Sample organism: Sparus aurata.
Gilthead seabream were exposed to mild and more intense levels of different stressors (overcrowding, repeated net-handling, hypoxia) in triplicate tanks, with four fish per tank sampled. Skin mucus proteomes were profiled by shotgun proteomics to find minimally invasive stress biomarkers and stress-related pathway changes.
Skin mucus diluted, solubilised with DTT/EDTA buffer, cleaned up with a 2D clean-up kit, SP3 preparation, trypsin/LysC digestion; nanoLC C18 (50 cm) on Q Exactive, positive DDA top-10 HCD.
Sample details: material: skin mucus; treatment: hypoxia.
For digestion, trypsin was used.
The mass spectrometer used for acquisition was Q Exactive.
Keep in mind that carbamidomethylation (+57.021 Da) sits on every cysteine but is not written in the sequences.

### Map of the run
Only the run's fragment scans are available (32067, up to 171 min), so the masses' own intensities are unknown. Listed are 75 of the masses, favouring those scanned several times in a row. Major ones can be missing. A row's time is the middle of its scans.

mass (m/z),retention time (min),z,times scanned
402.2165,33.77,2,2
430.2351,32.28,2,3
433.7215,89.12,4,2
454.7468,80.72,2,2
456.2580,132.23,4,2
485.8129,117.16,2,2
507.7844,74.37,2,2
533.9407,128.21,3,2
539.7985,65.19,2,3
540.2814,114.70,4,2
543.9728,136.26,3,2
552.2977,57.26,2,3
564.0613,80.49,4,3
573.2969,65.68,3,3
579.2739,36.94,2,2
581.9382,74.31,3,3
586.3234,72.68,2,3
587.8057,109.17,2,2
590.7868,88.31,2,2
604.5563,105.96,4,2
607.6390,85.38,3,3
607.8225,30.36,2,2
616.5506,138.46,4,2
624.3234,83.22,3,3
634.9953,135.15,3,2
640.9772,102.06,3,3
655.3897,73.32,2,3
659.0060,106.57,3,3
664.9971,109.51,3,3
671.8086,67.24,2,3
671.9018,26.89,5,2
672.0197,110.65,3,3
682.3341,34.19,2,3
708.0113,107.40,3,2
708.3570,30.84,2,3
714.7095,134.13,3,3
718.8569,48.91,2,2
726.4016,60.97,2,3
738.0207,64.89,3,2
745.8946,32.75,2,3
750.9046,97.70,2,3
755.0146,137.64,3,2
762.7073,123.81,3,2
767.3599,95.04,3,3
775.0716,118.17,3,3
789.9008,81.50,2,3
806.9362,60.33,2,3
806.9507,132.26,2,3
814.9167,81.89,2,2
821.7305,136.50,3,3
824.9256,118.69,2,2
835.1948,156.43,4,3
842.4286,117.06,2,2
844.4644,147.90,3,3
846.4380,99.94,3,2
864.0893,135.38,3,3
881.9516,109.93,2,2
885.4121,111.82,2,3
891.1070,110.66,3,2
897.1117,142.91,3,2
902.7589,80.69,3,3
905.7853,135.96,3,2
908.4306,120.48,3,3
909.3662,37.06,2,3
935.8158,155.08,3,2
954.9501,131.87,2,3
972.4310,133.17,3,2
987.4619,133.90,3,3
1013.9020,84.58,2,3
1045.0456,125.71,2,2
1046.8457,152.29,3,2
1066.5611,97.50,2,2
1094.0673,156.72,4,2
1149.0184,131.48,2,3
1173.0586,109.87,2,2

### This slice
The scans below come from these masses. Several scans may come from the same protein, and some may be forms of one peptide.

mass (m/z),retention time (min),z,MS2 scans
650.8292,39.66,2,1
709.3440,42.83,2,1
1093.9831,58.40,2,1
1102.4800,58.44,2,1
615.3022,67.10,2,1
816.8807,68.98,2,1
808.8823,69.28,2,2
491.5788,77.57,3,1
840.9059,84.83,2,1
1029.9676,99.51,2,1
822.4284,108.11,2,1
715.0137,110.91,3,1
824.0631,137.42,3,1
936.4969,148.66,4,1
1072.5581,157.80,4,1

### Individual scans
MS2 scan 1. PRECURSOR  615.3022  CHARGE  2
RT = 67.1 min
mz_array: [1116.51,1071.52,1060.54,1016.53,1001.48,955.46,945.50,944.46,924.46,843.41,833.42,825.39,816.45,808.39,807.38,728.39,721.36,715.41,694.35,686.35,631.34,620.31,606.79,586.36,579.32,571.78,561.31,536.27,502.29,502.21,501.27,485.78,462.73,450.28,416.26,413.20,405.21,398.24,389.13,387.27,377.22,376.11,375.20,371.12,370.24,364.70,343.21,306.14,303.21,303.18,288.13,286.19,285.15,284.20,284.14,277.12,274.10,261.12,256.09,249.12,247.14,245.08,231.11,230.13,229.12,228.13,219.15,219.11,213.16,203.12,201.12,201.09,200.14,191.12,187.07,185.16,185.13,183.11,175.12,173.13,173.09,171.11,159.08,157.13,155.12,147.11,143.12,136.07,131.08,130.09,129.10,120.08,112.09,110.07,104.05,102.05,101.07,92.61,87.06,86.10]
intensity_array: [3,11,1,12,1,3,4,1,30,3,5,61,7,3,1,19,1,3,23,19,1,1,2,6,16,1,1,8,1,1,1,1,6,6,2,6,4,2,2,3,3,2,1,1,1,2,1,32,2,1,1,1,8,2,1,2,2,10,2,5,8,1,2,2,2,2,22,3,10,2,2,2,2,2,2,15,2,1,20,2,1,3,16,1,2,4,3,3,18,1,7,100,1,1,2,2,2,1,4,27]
Labelled peaks:
ion	m/z
y1	175.12
y2	303.21
y3	450.28
y4	579.32
y5	694.35
y6	825.39
y6++	413.20
y7	924.46
y7++	462.73
y8	1071.52
y8++	536.27
y9++	571.78
b2	159.08
b3	306.14
b4	405.21
y2-NH3	286.19
y4-H2O	561.31
y6-H2O	807.38
b3-H2O	288.13
a2	131.08
a4	377.22
prec-NH3++	606.79
int(AF-CO)	191.12
int(VM-CO)	203.12
int(AF)	219.11
int(FV-CO)	219.15
int(VM)	231.11
int(DE)	245.08
int(FV)	247.14
int(EF-CO)	249.12
int(EF)	277.12
int(MDE)	376.11
E immonium	102.05
M immonium	104.05
R-NH3 immonium	112.09
F immonium	120.08
What it could be:
#1 SAFVMDEFKR 0.99
Probably co-isolated: VLAETEGILQR (2+, m/z 614.85): b2 213.16, b3 284.20, y2 303.18, y3 416.26, y5 586.36, y6 715.41, y7 816.45, y8 945.50, y9 1016.53

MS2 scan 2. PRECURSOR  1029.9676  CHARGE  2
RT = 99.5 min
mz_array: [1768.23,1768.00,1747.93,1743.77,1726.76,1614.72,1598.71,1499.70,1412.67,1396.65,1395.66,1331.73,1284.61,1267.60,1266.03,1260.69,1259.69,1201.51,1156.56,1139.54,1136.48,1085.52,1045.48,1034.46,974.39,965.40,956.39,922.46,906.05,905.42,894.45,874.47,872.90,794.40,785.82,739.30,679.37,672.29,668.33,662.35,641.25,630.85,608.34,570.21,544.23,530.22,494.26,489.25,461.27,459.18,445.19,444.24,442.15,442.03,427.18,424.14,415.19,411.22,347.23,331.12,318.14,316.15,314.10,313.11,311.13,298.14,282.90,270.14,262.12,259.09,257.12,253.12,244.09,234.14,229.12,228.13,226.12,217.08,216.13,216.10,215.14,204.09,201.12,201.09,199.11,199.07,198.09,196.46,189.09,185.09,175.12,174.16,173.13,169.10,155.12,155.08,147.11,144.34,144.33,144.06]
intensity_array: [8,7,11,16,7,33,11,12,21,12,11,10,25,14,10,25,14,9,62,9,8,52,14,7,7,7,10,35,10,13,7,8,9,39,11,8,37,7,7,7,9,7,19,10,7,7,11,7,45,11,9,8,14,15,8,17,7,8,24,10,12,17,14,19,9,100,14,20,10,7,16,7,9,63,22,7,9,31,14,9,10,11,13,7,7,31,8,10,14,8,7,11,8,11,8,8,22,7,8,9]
Labelled peaks:
ion	m/z
y1	147.11
y2	234.14
y3	347.23
y4	461.27
y5	608.34
y6	679.37
y7	794.40
y8	922.46
y9	1085.52
y10	1156.56
y11	1284.61
y12	1412.67
y13	1499.70
y14	1614.72
y15	1743.77
b2	217.08
b3	316.15
b4	445.19
b9	974.39
y2-H2O	216.13
y4-NH3	444.24
y6-NH3	662.35
y8-NH3	905.42
y10-NH3	1139.54
y11-NH3	1267.60
y12-NH3	1395.66
b2-H2O	199.07
b3-H2O	298.14
b4-H2O	427.18
b9-H2O	956.39
a2	189.09
int(TV-CO)	173.13
int(SQ-H2O)	198.09
int(TV)	201.12
int(SQ)	216.10
int(NI)	228.13
int(VE)	229.12
int(QD)	244.09
int(QQ)	257.12
int(FN)	262.12
int(N(+0.98)SQ-H2O)	313.11
int(N(+0.98)SQ)	331.12
int(SQQA)	415.19
int(N(+0.98)SQQ)	459.18
y12-NH3 iso1	1396.65
What it could be:
#1 DTVEN(+0.98)SQQAYQDAFNISK 0.99

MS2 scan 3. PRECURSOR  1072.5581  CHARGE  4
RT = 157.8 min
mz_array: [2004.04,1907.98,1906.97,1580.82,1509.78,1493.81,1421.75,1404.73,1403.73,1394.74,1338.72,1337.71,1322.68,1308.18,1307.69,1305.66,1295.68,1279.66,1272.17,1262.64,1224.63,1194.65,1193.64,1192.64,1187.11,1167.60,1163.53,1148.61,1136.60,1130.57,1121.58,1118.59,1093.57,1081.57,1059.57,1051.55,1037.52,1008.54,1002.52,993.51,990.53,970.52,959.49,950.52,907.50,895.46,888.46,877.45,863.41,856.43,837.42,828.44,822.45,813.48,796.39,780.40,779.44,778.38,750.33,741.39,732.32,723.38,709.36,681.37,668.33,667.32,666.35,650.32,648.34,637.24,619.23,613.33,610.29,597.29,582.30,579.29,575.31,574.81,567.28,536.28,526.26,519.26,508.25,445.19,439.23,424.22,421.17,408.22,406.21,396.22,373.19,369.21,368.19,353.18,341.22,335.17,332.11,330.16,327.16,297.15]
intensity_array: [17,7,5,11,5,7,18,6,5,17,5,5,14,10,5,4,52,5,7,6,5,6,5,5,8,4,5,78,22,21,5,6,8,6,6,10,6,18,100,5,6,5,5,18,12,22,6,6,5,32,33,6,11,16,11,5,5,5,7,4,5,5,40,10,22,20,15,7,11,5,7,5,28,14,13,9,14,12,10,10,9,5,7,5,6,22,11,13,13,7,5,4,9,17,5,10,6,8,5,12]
Labelled peaks:
ion	m/z
y3	408.22
y4	536.28
y5	667.32
y6	780.40
y7	837.42
y9	1051.55
y10	1148.61
y10++	574.81
y11	1295.68
y11++	648.34
y12	1394.74
y13	1580.82
y17	1906.97
y18	2004.04
y18++	1002.52
b4	327.16
b6	526.26
b7	597.29
b8	668.33
b9	796.39
b10	895.46
b11	1008.54
b12	1136.60
b13	1322.68
b14	1421.75
y4-NH3	519.26
y18-H2O++	993.51
y35-H2O++	1907.98
b6-H2O	508.25
b7-H2O	579.29
b8-H2O	650.32
b9-H2O	778.38
b10-H2O	877.45
b11-H2O	990.53
b12-H2O	1118.59
b13-NH3	1305.66
b14-H2O	1403.73
b14-NH3	1404.73
int(PQA)	297.15
int(SEI)	330.16
int(DSE)	332.11
int(QVL)	341.22
int(PPAS)	353.18
int(PQAA)	368.19
int(PTLG)	369.21
int(WVS)	373.19
int(SFAD)	421.17
int(PPASA)	424.22
int(PQAAA)	439.23
int(DSEI)	445.19
int(PQAAAQ)	567.28
int(PPASAW)	610.29
y10++ iso1	575.31
What it could be:
#1 GATPQAAAQVLQWVSFADSEIIPPASAWVFPTLGIMQFNK 0.99

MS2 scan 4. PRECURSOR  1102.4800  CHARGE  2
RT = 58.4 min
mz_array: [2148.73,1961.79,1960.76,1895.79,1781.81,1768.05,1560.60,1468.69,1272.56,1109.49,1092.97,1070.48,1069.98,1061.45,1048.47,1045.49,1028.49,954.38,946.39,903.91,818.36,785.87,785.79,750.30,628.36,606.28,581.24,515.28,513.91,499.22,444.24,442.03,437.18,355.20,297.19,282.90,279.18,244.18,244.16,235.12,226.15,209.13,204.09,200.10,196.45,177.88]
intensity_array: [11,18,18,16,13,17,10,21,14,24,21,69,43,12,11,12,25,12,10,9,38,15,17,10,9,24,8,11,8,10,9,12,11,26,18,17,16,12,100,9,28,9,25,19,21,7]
Labelled peaks:
ion	m/z
y2	244.16
y4	444.24
y5	515.28
y6	628.36
y10	1045.49
b2	226.15
b3	297.19
y3-H2O	355.20
y18-NH3	1960.76
b2-NH3	209.13
b3-H2O	279.18
b18-CH4SO	1895.79
prec-CH4SO++	1069.98
prec-H2O++	1092.97
prec-CH4SO++ iso1	1070.48
What it could be:
#1 KPAPEEEM(+15.99)DDCDAALAAEPK isolated at M+1 0.90

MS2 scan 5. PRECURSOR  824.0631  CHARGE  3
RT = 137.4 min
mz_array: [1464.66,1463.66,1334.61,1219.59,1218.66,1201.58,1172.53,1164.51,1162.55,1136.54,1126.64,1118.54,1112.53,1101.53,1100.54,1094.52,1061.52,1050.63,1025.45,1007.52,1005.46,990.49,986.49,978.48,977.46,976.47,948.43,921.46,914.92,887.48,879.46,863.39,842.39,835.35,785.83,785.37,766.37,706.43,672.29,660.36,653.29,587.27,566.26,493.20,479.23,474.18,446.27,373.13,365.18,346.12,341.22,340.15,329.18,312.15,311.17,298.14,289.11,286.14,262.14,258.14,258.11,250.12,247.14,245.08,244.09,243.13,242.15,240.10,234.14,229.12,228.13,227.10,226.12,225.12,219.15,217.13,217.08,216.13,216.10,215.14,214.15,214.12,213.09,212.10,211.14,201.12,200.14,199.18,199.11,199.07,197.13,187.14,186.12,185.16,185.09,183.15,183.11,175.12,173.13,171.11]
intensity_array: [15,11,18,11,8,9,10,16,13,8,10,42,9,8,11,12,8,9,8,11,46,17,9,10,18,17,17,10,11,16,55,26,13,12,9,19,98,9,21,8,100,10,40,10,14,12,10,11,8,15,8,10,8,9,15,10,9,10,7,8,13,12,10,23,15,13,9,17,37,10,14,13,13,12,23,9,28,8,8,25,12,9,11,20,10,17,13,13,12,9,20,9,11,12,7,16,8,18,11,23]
Labelled peaks:
ion	m/z
y2	234.14
y3	365.18
y4	479.23
y5	566.26
y6	653.29
y7	766.37
y8	879.46
y9	1007.52
b2	171.11
b6	672.29
b7	785.37
b8	842.39
b9	1005.46
b10	1118.54
b11	1219.59
b12	1334.61
b13	1463.66
y2-H2O	216.13
y9-NH3	990.49
y19-H2O++	1061.52
b10-H2O	1100.54
b11-H2O	1201.58
a9	977.46
int(LS-CO)	173.13
int(LS-H2O)	183.11
int(IT-CO)	187.14
int(IT-H2O)	197.13
int(TD-H2O)	199.07
int(LS)	201.12
int(QL-CO)	214.15
int(IT)	215.14
int(TD)	217.08
int(EQ-H2O)	240.10
int(QL)	242.15
int(DE)	245.08
int(EQ)	258.11
int(SSN)	289.11
int(TDE)	346.12
int(DEQ)	373.13
int(TDEQ)	474.18
b13 iso1	1464.66
What it could be:
#1 AVCGFHLGYITDEQLLSSNMSK 0.99

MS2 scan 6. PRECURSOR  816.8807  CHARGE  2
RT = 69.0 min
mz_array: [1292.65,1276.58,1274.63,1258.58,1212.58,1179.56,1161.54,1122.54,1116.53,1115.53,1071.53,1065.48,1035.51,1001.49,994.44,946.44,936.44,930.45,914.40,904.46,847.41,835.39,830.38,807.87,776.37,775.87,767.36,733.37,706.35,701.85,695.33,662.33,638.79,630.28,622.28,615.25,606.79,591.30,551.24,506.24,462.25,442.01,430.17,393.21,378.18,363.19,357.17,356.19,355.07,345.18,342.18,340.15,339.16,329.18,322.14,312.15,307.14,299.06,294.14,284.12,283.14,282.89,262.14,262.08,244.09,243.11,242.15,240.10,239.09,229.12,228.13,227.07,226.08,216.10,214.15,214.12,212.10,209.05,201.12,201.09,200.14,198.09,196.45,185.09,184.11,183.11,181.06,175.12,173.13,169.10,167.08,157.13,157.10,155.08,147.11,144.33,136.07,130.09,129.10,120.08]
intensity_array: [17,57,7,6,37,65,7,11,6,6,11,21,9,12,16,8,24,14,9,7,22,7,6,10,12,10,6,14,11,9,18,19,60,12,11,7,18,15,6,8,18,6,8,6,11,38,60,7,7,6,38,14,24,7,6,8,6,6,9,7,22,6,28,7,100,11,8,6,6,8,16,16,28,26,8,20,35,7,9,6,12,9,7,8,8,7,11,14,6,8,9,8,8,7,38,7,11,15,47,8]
Labelled peaks:
ion	m/z
y1	147.11
y2	262.14
y3	363.19
y4	462.25
y5	591.30
y6	662.33
y7	733.37
y8	847.41
y9	994.44
y10	1065.48
y12	1276.58
y12++	638.79
y13++	695.33
b2	244.09
b3	357.17
y1-H2O	129.10
y1-NH3	130.09
y3-H2O	345.18
y8-NH3	830.38
y9-CH4SO	930.45
y10-CH4SO	1001.49
y11-CH4SO	1115.53
y12-CH4SO	1212.58
y12-CH4SO++	606.79
y12-NH3++	630.28
b2-H2O	226.08
b2-NH3	227.07
b3-H2O	339.16
b3-NH3	340.15
b5-NH3	551.24
b6-NH3	622.28
a2	216.10
a3	329.18
prec-H2O++	807.87
int(VT-CO)	173.13
int(VT-H2O)	183.11
int(PN-CO)	184.11
int(AE)	201.09
int(VT)	201.12
int(PN)	212.10
int(DL)	229.12
int(M(+15.99)N)	262.08
int(PNA)	283.14
int(PNAM(+15.99))	430.17
int(PNAM(+15.99)NA)	615.25
y11-CH4SO iso1	1116.53
What it could be:
#1 QDLPNAM(+15.99)NAAEVTDK 0.99
Probably co-isolated: VNQIGSVTESLQACK (2+, m/z 817.41): b2 214.12, y2 307.14, b3 342.18, y3 378.18, y4 506.24, y6 706.35, y7 835.39, y8 936.44, y9 1035.51, y10 1122.54, y11 1179.56, y12 1292.65

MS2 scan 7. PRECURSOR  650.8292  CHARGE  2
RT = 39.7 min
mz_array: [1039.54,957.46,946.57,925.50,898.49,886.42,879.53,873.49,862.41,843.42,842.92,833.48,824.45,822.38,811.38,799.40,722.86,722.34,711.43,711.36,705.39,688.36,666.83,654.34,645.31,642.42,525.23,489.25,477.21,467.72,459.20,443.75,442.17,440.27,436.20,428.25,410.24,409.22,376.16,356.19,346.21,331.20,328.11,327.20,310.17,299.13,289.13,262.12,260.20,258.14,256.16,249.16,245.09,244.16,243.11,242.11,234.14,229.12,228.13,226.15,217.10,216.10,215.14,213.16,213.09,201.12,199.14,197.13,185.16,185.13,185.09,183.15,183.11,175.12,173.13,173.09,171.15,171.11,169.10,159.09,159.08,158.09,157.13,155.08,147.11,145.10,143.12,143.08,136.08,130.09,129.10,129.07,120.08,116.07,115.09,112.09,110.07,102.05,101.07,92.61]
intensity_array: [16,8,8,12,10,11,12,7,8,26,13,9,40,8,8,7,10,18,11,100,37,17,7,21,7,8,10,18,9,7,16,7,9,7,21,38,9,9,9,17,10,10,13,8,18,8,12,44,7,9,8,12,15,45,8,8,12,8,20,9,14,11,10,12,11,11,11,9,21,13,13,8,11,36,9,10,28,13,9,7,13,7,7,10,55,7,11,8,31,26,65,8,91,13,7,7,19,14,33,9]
Labelled peaks: none
What it could be: unassigned

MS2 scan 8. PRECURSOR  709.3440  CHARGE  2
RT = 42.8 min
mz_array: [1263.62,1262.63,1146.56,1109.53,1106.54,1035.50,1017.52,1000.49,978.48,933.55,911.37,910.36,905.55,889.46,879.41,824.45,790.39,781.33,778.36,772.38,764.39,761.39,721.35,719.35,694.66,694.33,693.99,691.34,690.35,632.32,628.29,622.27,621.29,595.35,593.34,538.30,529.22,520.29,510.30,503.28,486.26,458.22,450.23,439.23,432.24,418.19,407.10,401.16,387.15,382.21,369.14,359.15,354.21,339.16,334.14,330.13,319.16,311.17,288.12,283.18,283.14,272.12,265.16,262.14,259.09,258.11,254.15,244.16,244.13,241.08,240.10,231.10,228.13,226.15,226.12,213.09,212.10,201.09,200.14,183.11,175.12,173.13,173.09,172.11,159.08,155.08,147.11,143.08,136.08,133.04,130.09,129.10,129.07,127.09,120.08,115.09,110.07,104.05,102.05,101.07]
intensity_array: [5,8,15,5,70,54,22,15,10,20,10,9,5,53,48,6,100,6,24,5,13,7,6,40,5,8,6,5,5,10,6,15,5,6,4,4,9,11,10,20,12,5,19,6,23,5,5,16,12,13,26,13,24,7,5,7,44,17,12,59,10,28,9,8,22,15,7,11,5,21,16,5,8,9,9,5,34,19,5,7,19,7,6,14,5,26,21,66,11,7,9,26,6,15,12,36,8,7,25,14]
Labelled peaks:
ion	m/z
y1	147.11
y2	262.14
y3	319.16
y4	432.24
y5	503.28
y6	632.32
y7	719.35
y8	790.39
y9	889.46
y10	1017.52
y11	1146.56
b2	143.08
b3	272.12
b4	401.16
b5	529.22
b6	628.29
y1-H2O	129.10
y1-NH3	130.09
y8-H2O	772.38
y10-NH3	1000.49
a2	115.09
a3	244.13
int(ASE)	288.12
int(AEE)	330.13
int(ASEA)	359.15
int(EEQ-H2O)	369.14
int(EEQ)	387.15
Q immonium	101.07
E immonium	102.05
What it could be:
#1 AAEEQVASEAIGDK 0.99
Probably co-isolated: MDCVECPEGYR (2+, m/z 708.27): y1 175.12, b3 407.10, y5 621.29, y6 781.33, y7 910.36

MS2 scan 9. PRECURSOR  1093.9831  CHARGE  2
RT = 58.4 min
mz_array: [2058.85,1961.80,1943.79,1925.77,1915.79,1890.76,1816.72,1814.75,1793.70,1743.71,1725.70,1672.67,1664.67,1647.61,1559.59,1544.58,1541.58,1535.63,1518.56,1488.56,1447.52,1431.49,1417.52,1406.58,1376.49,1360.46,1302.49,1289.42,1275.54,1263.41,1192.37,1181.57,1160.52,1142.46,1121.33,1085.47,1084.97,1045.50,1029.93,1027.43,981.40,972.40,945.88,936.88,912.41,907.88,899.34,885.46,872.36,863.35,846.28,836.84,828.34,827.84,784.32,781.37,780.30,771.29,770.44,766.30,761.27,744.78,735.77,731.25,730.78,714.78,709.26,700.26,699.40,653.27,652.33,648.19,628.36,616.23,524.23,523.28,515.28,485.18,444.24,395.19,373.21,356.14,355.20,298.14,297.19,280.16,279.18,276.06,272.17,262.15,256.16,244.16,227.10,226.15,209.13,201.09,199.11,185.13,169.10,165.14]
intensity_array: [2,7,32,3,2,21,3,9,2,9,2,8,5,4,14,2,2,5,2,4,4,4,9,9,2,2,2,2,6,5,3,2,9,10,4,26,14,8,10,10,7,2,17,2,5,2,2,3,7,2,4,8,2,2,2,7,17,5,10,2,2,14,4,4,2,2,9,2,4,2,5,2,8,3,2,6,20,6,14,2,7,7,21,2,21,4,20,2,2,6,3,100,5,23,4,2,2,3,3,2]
Labelled peaks:
ion	m/z
y2	244.16
y3	373.21
y4	444.24
y5	515.28
y6	628.36
y7	699.40
y8	770.44
y9	885.46
y10	1045.50
y11	1160.52
y12	1275.54
y13	1406.58
y14	1535.63
y15	1664.67
y16	1793.70
y17	1890.76
y17++	945.88
y18	1961.80
y18++	981.40
y19	2058.85
y19++	1029.93
b2	226.15
b3	297.19
b5	523.28
b6	652.33
b7	781.37
b8	912.41
b9	1027.43
b10	1142.46
b11	1302.49
b12	1417.52
b12++	709.26
b13	1488.56
b13++	744.78
b14	1559.59
b14++	780.30
b15	1672.67
b15++	836.84
b16	1743.71
b16++	872.36
b17	1814.75
b17++	907.88
b18	1943.79
b18++	972.40
y3-H2O	355.20
y17-H2O++	936.88
b2-NH3	209.13
b3-H2O	279.18
b3-NH3	280.16
b12-H2O++	700.26
b13-H2O++	735.77
b14-H2O	1541.58
b14-H2O++	771.29
b15-H2O++	827.84
b16-H2O	1725.70
b16-H2O++	863.35
b18-H2O	1925.77
a18	1915.79
prec-H2O++	1084.97
prec-NH3++	1085.47
int(PA)	169.10
int(AL)	185.13
int(PE-CO)	199.11
int(AE)	201.09
int(PE)	227.10
int(AAL)	256.16
int(DC)	276.06
int(APE)	298.14
int(PEE)	356.14
int(PAPE)	395.19
int(PEEE)	485.18
int(PAPEE)	524.23
int(PEEEM)	616.23
int(PAPEEE)	653.27
int(PEEEMD)	731.25
b15-H2O++ iso1	828.34
What it could be:
#1 KPAPEEEMDDCDAALAAEPK 0.99

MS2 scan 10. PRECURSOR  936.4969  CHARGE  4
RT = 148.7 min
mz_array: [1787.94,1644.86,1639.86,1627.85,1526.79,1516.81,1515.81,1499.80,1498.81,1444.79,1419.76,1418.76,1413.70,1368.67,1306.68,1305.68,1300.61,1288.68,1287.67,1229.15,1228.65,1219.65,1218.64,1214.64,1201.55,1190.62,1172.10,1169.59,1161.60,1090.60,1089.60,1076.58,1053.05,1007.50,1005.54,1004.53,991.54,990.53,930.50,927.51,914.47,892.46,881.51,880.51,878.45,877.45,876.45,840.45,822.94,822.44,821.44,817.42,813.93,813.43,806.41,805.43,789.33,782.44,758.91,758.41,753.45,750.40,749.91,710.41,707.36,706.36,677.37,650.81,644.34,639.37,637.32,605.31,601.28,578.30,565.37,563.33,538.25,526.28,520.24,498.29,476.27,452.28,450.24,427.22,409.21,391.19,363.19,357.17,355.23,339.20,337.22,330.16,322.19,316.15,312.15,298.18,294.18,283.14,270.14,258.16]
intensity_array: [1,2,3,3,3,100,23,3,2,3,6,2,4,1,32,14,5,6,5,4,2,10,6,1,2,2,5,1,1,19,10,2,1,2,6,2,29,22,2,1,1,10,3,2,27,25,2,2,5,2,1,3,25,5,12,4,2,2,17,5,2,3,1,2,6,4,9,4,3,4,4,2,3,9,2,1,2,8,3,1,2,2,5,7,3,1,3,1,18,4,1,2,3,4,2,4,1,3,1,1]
Labelled peaks:
ion	m/z
y3	363.19
y4	476.27
y5	605.31
y6	706.36
y7	805.43
y8	892.46
y9	1005.54
y10	1076.58
y11	1190.62
y12	1287.67
y12++	644.34
b10	1201.55
b10++	601.28
b11	1300.61
b11++	650.81
b12	1413.70
b12++	707.36
b13	1526.79
b14	1639.86
b20++	1172.10
b21++	1228.65
b21-H2O++	1219.65
b21++ iso1	1229.15
y12 iso1	1288.68
What it could be:
#1 MLQEDELRDAVLLIFANKQDLPNALSVTELTDK 0.99

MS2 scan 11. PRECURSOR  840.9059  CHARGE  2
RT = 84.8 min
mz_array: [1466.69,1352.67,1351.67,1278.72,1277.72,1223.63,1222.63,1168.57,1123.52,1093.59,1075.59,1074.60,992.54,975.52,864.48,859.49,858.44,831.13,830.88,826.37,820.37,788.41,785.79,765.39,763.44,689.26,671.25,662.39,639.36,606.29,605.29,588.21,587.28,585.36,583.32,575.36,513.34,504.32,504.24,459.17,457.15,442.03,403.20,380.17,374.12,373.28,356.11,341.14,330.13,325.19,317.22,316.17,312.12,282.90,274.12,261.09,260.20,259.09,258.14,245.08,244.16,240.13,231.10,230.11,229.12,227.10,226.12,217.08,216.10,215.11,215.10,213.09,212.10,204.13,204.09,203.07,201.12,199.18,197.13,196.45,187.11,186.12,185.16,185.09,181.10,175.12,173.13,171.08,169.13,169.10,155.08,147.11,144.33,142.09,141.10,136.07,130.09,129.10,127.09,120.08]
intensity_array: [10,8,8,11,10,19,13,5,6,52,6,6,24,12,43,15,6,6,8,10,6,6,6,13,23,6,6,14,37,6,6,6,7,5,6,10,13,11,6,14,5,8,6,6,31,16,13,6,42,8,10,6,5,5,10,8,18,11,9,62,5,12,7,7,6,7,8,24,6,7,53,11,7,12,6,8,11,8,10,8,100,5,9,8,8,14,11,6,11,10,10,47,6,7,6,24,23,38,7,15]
Labelled peaks:
ion	m/z
y1	147.11
y2	260.20
y3	373.28
y4	504.32
y5	575.36
y6	662.39
y7	763.44
y8	864.48
y9	992.54
y10	1093.59
y11	1222.63
y12	1351.67
y13	1466.69
b2	215.10
b3	330.13
b4	459.17
b5	588.21
b6	689.26
y1-H2O	129.10
y1-NH3	130.09
y9-NH3	975.52
b3-H2O	312.12
b6-H2O	671.25
a2	187.11
int(TQ-H2O)	212.10
int(ET-H2O)	213.09
int(DE-CO)	217.08
int(TQ)	230.11
int(ET)	231.10
int(DE)	245.08
int(EE)	259.09
int(AML)	316.17
int(DEE-H2O)	356.11
int(DEE)	374.12
int(SAML)	403.20
y11 iso1	1223.63
y12 iso1	1352.67
What it could be:
#1 DVDEETQTTSAMLIK 0.99

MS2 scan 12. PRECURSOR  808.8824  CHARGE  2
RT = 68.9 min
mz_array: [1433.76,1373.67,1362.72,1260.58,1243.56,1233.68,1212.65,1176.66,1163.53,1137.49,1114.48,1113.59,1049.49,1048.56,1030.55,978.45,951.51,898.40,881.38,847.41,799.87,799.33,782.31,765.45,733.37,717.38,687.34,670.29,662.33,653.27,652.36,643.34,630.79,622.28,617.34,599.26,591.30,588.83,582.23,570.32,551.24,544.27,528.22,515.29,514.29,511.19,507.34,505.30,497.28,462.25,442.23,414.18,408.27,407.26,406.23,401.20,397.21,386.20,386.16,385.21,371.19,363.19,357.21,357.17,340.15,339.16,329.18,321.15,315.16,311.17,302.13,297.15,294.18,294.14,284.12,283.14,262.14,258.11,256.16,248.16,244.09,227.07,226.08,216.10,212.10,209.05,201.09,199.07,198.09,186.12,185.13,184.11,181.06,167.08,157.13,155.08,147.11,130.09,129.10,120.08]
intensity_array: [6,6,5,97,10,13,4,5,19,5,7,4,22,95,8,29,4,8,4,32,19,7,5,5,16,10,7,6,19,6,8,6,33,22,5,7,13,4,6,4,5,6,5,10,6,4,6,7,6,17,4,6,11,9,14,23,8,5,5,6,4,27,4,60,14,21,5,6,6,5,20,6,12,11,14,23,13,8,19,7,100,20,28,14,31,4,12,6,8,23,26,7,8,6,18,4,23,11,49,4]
Relative to scan 6, this peptide measures about 16.00 Da lighter. Recurring here: that scan's y1, y2, y3, y4, y5, y6, y7 and y8. Moved by the same mass, divided by the ion's charge: scan 6's y9 to 978.45, y10 to 1049.49, y12 to 1260.58, y12++ to 630.79, y13++ to 687.34.
Labelled peaks:
ion	m/z
y1	147.11
y2	262.14
y3	363.19
y4	462.25
y5	591.30
y6	662.33
y7	733.37
y8	847.41
y9	978.45
y10	1049.49
y11	1163.53
y12	1260.58
y12++	630.79
y13	1373.67
y13++	687.34
b2	244.09
b3	357.17
y1-H2O	129.10
y1-NH3	130.09
y12-NH3	1243.56
b2-H2O	226.08
b2-NH3	227.07
b3-H2O	339.16
b3-NH3	340.15
b5-NH3	551.24
b6-NH3	622.28
b11-H2O	1137.49
a2	216.10
a3	329.18
prec-H2O++	799.87
int(PN-CO)	184.11
int(AE)	201.09
int(PN)	212.10
int(PNA)	283.14
int(AAEV)	371.19
int(NAAE)	386.16
int(AEVT)	401.20
int(PNAM)	414.18
int(PNAMN)	528.22
int(PNAMNA)	599.26
What it could be:
#1 QDLPNAMNAAEVTDK 0.99
Probably co-isolated: ALAEGKPGELFVGTTK (2+, m/z 809.45): b2 185.13, y2 248.16, b3 256.16, b4 385.21, y4 406.23, b5 442.23, y5 505.30, b6 570.32, y6 652.36, y7 765.45, y9 951.51, y10 1048.56, b11 1113.59, y11 1176.66, b12 1212.65, y12 1233.68, y13 1362.72, y14 1433.76

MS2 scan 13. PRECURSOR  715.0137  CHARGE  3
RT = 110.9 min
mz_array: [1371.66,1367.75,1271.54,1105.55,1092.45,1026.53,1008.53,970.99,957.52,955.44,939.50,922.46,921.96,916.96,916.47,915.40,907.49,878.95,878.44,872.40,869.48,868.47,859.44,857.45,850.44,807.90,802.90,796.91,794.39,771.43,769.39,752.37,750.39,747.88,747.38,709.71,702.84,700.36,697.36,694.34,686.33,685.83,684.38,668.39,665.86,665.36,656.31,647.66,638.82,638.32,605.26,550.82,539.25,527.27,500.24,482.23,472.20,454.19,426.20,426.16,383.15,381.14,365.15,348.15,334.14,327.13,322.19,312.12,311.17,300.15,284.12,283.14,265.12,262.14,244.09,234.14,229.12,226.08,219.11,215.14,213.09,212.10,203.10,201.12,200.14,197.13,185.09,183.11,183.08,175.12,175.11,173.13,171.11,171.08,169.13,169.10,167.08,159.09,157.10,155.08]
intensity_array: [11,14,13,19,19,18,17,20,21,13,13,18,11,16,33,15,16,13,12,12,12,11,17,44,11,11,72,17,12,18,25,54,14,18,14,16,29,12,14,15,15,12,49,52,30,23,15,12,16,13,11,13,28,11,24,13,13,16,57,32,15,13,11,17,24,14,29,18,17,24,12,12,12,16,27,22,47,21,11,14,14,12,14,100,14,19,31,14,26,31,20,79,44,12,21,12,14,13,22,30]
Labelled peaks:
ion	m/z
y2	234.14
y4	500.24
y10++	638.32
y11++	702.84
y12++	752.37
y13++	802.90
y14++	859.44
y15++	916.47
b2	183.08
b3	312.12
b4	426.16
b5	539.25
b16++	955.44
y4-H2O	482.23
y14-H2O++	850.44
a2	155.08
a3	284.12
y10++ iso1	638.82
What it could be:
#1 (-17.03)-QAENLTVEYDRLLDEHSK 0.99

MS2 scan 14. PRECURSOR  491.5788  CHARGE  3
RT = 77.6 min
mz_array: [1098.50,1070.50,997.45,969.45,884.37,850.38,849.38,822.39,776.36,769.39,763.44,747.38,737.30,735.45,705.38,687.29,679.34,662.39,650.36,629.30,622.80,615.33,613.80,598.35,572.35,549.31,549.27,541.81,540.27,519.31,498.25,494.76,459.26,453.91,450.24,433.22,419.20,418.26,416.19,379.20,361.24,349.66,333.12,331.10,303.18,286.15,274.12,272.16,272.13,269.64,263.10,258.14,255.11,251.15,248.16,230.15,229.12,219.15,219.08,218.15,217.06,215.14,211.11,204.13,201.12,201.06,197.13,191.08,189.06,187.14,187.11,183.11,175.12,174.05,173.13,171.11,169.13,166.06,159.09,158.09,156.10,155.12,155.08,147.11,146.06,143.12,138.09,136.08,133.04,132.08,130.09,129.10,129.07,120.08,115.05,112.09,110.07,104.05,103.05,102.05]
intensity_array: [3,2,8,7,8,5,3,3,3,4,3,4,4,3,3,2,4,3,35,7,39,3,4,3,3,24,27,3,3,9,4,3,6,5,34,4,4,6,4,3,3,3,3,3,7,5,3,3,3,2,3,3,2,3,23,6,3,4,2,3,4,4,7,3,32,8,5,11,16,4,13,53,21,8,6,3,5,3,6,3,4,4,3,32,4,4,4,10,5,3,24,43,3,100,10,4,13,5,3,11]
Labelled peaks:
ion	m/z
y1	147.11
y2	248.16
y3	361.24
y4	418.26
y5	519.31
y6	679.34
y9++	549.27
y10++	622.80
b2	229.12
y1-H2O	129.10
y1-NH3	130.09
y2-H2O	230.15
y9-H2O++	540.27
y10-H2O++	613.80
b2-H2O	211.11
b5-H2O	629.30
b6-H2O	776.36
a1	102.05
a2	201.12
int(TGL)	272.16
int(FDR)	419.20
R-NH3 immonium	112.09
F immonium	120.08
C(cam) immonium	133.04
What it could be:
#1 EVFDRFCTGLTK 0.99

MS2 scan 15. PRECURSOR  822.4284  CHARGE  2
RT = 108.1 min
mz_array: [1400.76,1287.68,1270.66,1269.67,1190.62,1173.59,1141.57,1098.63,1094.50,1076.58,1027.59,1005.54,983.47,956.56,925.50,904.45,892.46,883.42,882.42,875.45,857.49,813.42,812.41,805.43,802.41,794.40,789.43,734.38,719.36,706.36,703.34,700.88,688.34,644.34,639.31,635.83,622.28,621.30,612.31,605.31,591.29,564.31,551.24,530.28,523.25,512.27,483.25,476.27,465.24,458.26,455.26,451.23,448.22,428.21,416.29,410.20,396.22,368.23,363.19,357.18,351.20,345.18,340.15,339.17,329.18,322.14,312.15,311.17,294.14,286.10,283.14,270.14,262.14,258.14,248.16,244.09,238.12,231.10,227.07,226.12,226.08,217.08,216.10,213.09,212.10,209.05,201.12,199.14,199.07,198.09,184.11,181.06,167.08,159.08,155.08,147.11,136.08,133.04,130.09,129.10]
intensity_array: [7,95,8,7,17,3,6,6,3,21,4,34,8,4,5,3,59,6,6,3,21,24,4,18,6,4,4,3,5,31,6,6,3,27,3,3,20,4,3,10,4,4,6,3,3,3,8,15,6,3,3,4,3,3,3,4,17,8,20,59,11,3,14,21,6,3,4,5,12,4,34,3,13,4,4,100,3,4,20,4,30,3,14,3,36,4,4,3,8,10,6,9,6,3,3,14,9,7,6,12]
Compared with scan 10, the neutral mass is about 2099.12 Da lighter. Recurring here: scan 10's y6, y7, y8, y9, y10, y11, y12 and y12++.
Labelled peaks:
ion	m/z
y1	147.11
y2	262.14
y3	363.19
y4	476.27
y5	605.31
y6	706.36
y7	805.43
y8	892.46
y9	1005.54
y10	1076.58
y11	1190.62
y12	1287.68
y12++	644.34
y13	1400.76
y13++	700.88
b2	244.09
b3	357.18
b6	639.31
y1-H2O	129.10
y1-NH3	130.09
y3-H2O	345.18
y4-H2O	458.26
y6-H2O	688.34
y10-NH3++	530.28
y11-NH3	1173.59
y12-H2O	1269.67
y12-NH3++	635.83
b2-H2O	226.08
b2-NH3	227.07
b3-H2O	339.17
b3-NH3	340.15
b5-NH3	551.24
b6-H2O	621.30
b6-NH3	622.28
b7-H2O	734.38
a2	216.10
a3	329.18
prec-H2O++	813.42
int(PN-CO)	184.11
int(TD-H2O)	199.07
int(LS)	201.12
int(PN)	212.10
int(TE-H2O)	213.09
int(TD)	217.08
int(TE)	231.10
int(PNA)	283.14
int(LPNA)	396.22
y12-H2O iso1	1270.66
What it could be:
#1 QDLPNALSVTELTDK 0.99
Probably co-isolated: SPGAGLYGVTSECAQTYQDDLTK (3+, m/z 821.04): y2 248.16, b6 483.25, y5 591.29, b8 703.34, y6 719.36, b9 802.41, y7 882.42, y8 983.47

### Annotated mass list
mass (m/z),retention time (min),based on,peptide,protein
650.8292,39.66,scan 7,unassigned,-
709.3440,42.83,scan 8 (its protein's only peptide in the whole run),AAEEQVASEAIGDK,E3 ubiquitin/ISG15 ligase TRIM25-like (A0A671TI31) (rests on one peptide)
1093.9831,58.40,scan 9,KPAPEEEMDDCDAALAAEPK,EEF1G
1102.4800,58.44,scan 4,KPAPEEEM(+15.99)DDCDAALAAEPK isolated at M+1,EEF1G
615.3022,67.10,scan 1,SAFVMDEFKR,EEF1G
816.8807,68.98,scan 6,QDLPNAM(+15.99)NAAEVTDK,a variant or close relative of arf2a
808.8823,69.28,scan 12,QDLPNAMNAAEVTDK,a variant or close relative of arf2a
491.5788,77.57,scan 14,EVFDRFCTGLTK,CKB
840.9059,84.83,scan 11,DVDEETQTTSAMLIK,IPO4
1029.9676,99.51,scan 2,DTVEN(+0.98)SQQAYQDAFNISK,YWHAB
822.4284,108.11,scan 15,QDLPNALSVTELTDK,a variant or close relative of arf2a
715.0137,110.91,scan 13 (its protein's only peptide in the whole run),(-17.03)-QAENLTVEYDRLLDEHSK,BCAP31 (rests on one peptide)
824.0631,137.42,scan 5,AVCGFHLGYITDEQLLSSNMSK,VAT1
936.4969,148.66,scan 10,MLQEDELRDAVLLIFANKQDLPNALSVTELTDK,a variant or close relative of arf2a
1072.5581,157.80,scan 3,GATPQAAAQVLQWVSFADSEIIPPASAWVFPTLGIMQFNK,EEF1G

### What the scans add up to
- Scans 1, 3, 4 and 9: 3 peptides of Eukaryotic translation elongation factor 1 gamma (EEF1G, A0A671VRJ6). These scans cover residues 86-125, 256-275 and 286-295 of its 429 residues.
- Scans 6, 10, 12 and 15: 3 peptides of ADP-ribosylation factor (arf2a, A0A671Y214) or of its close relatives.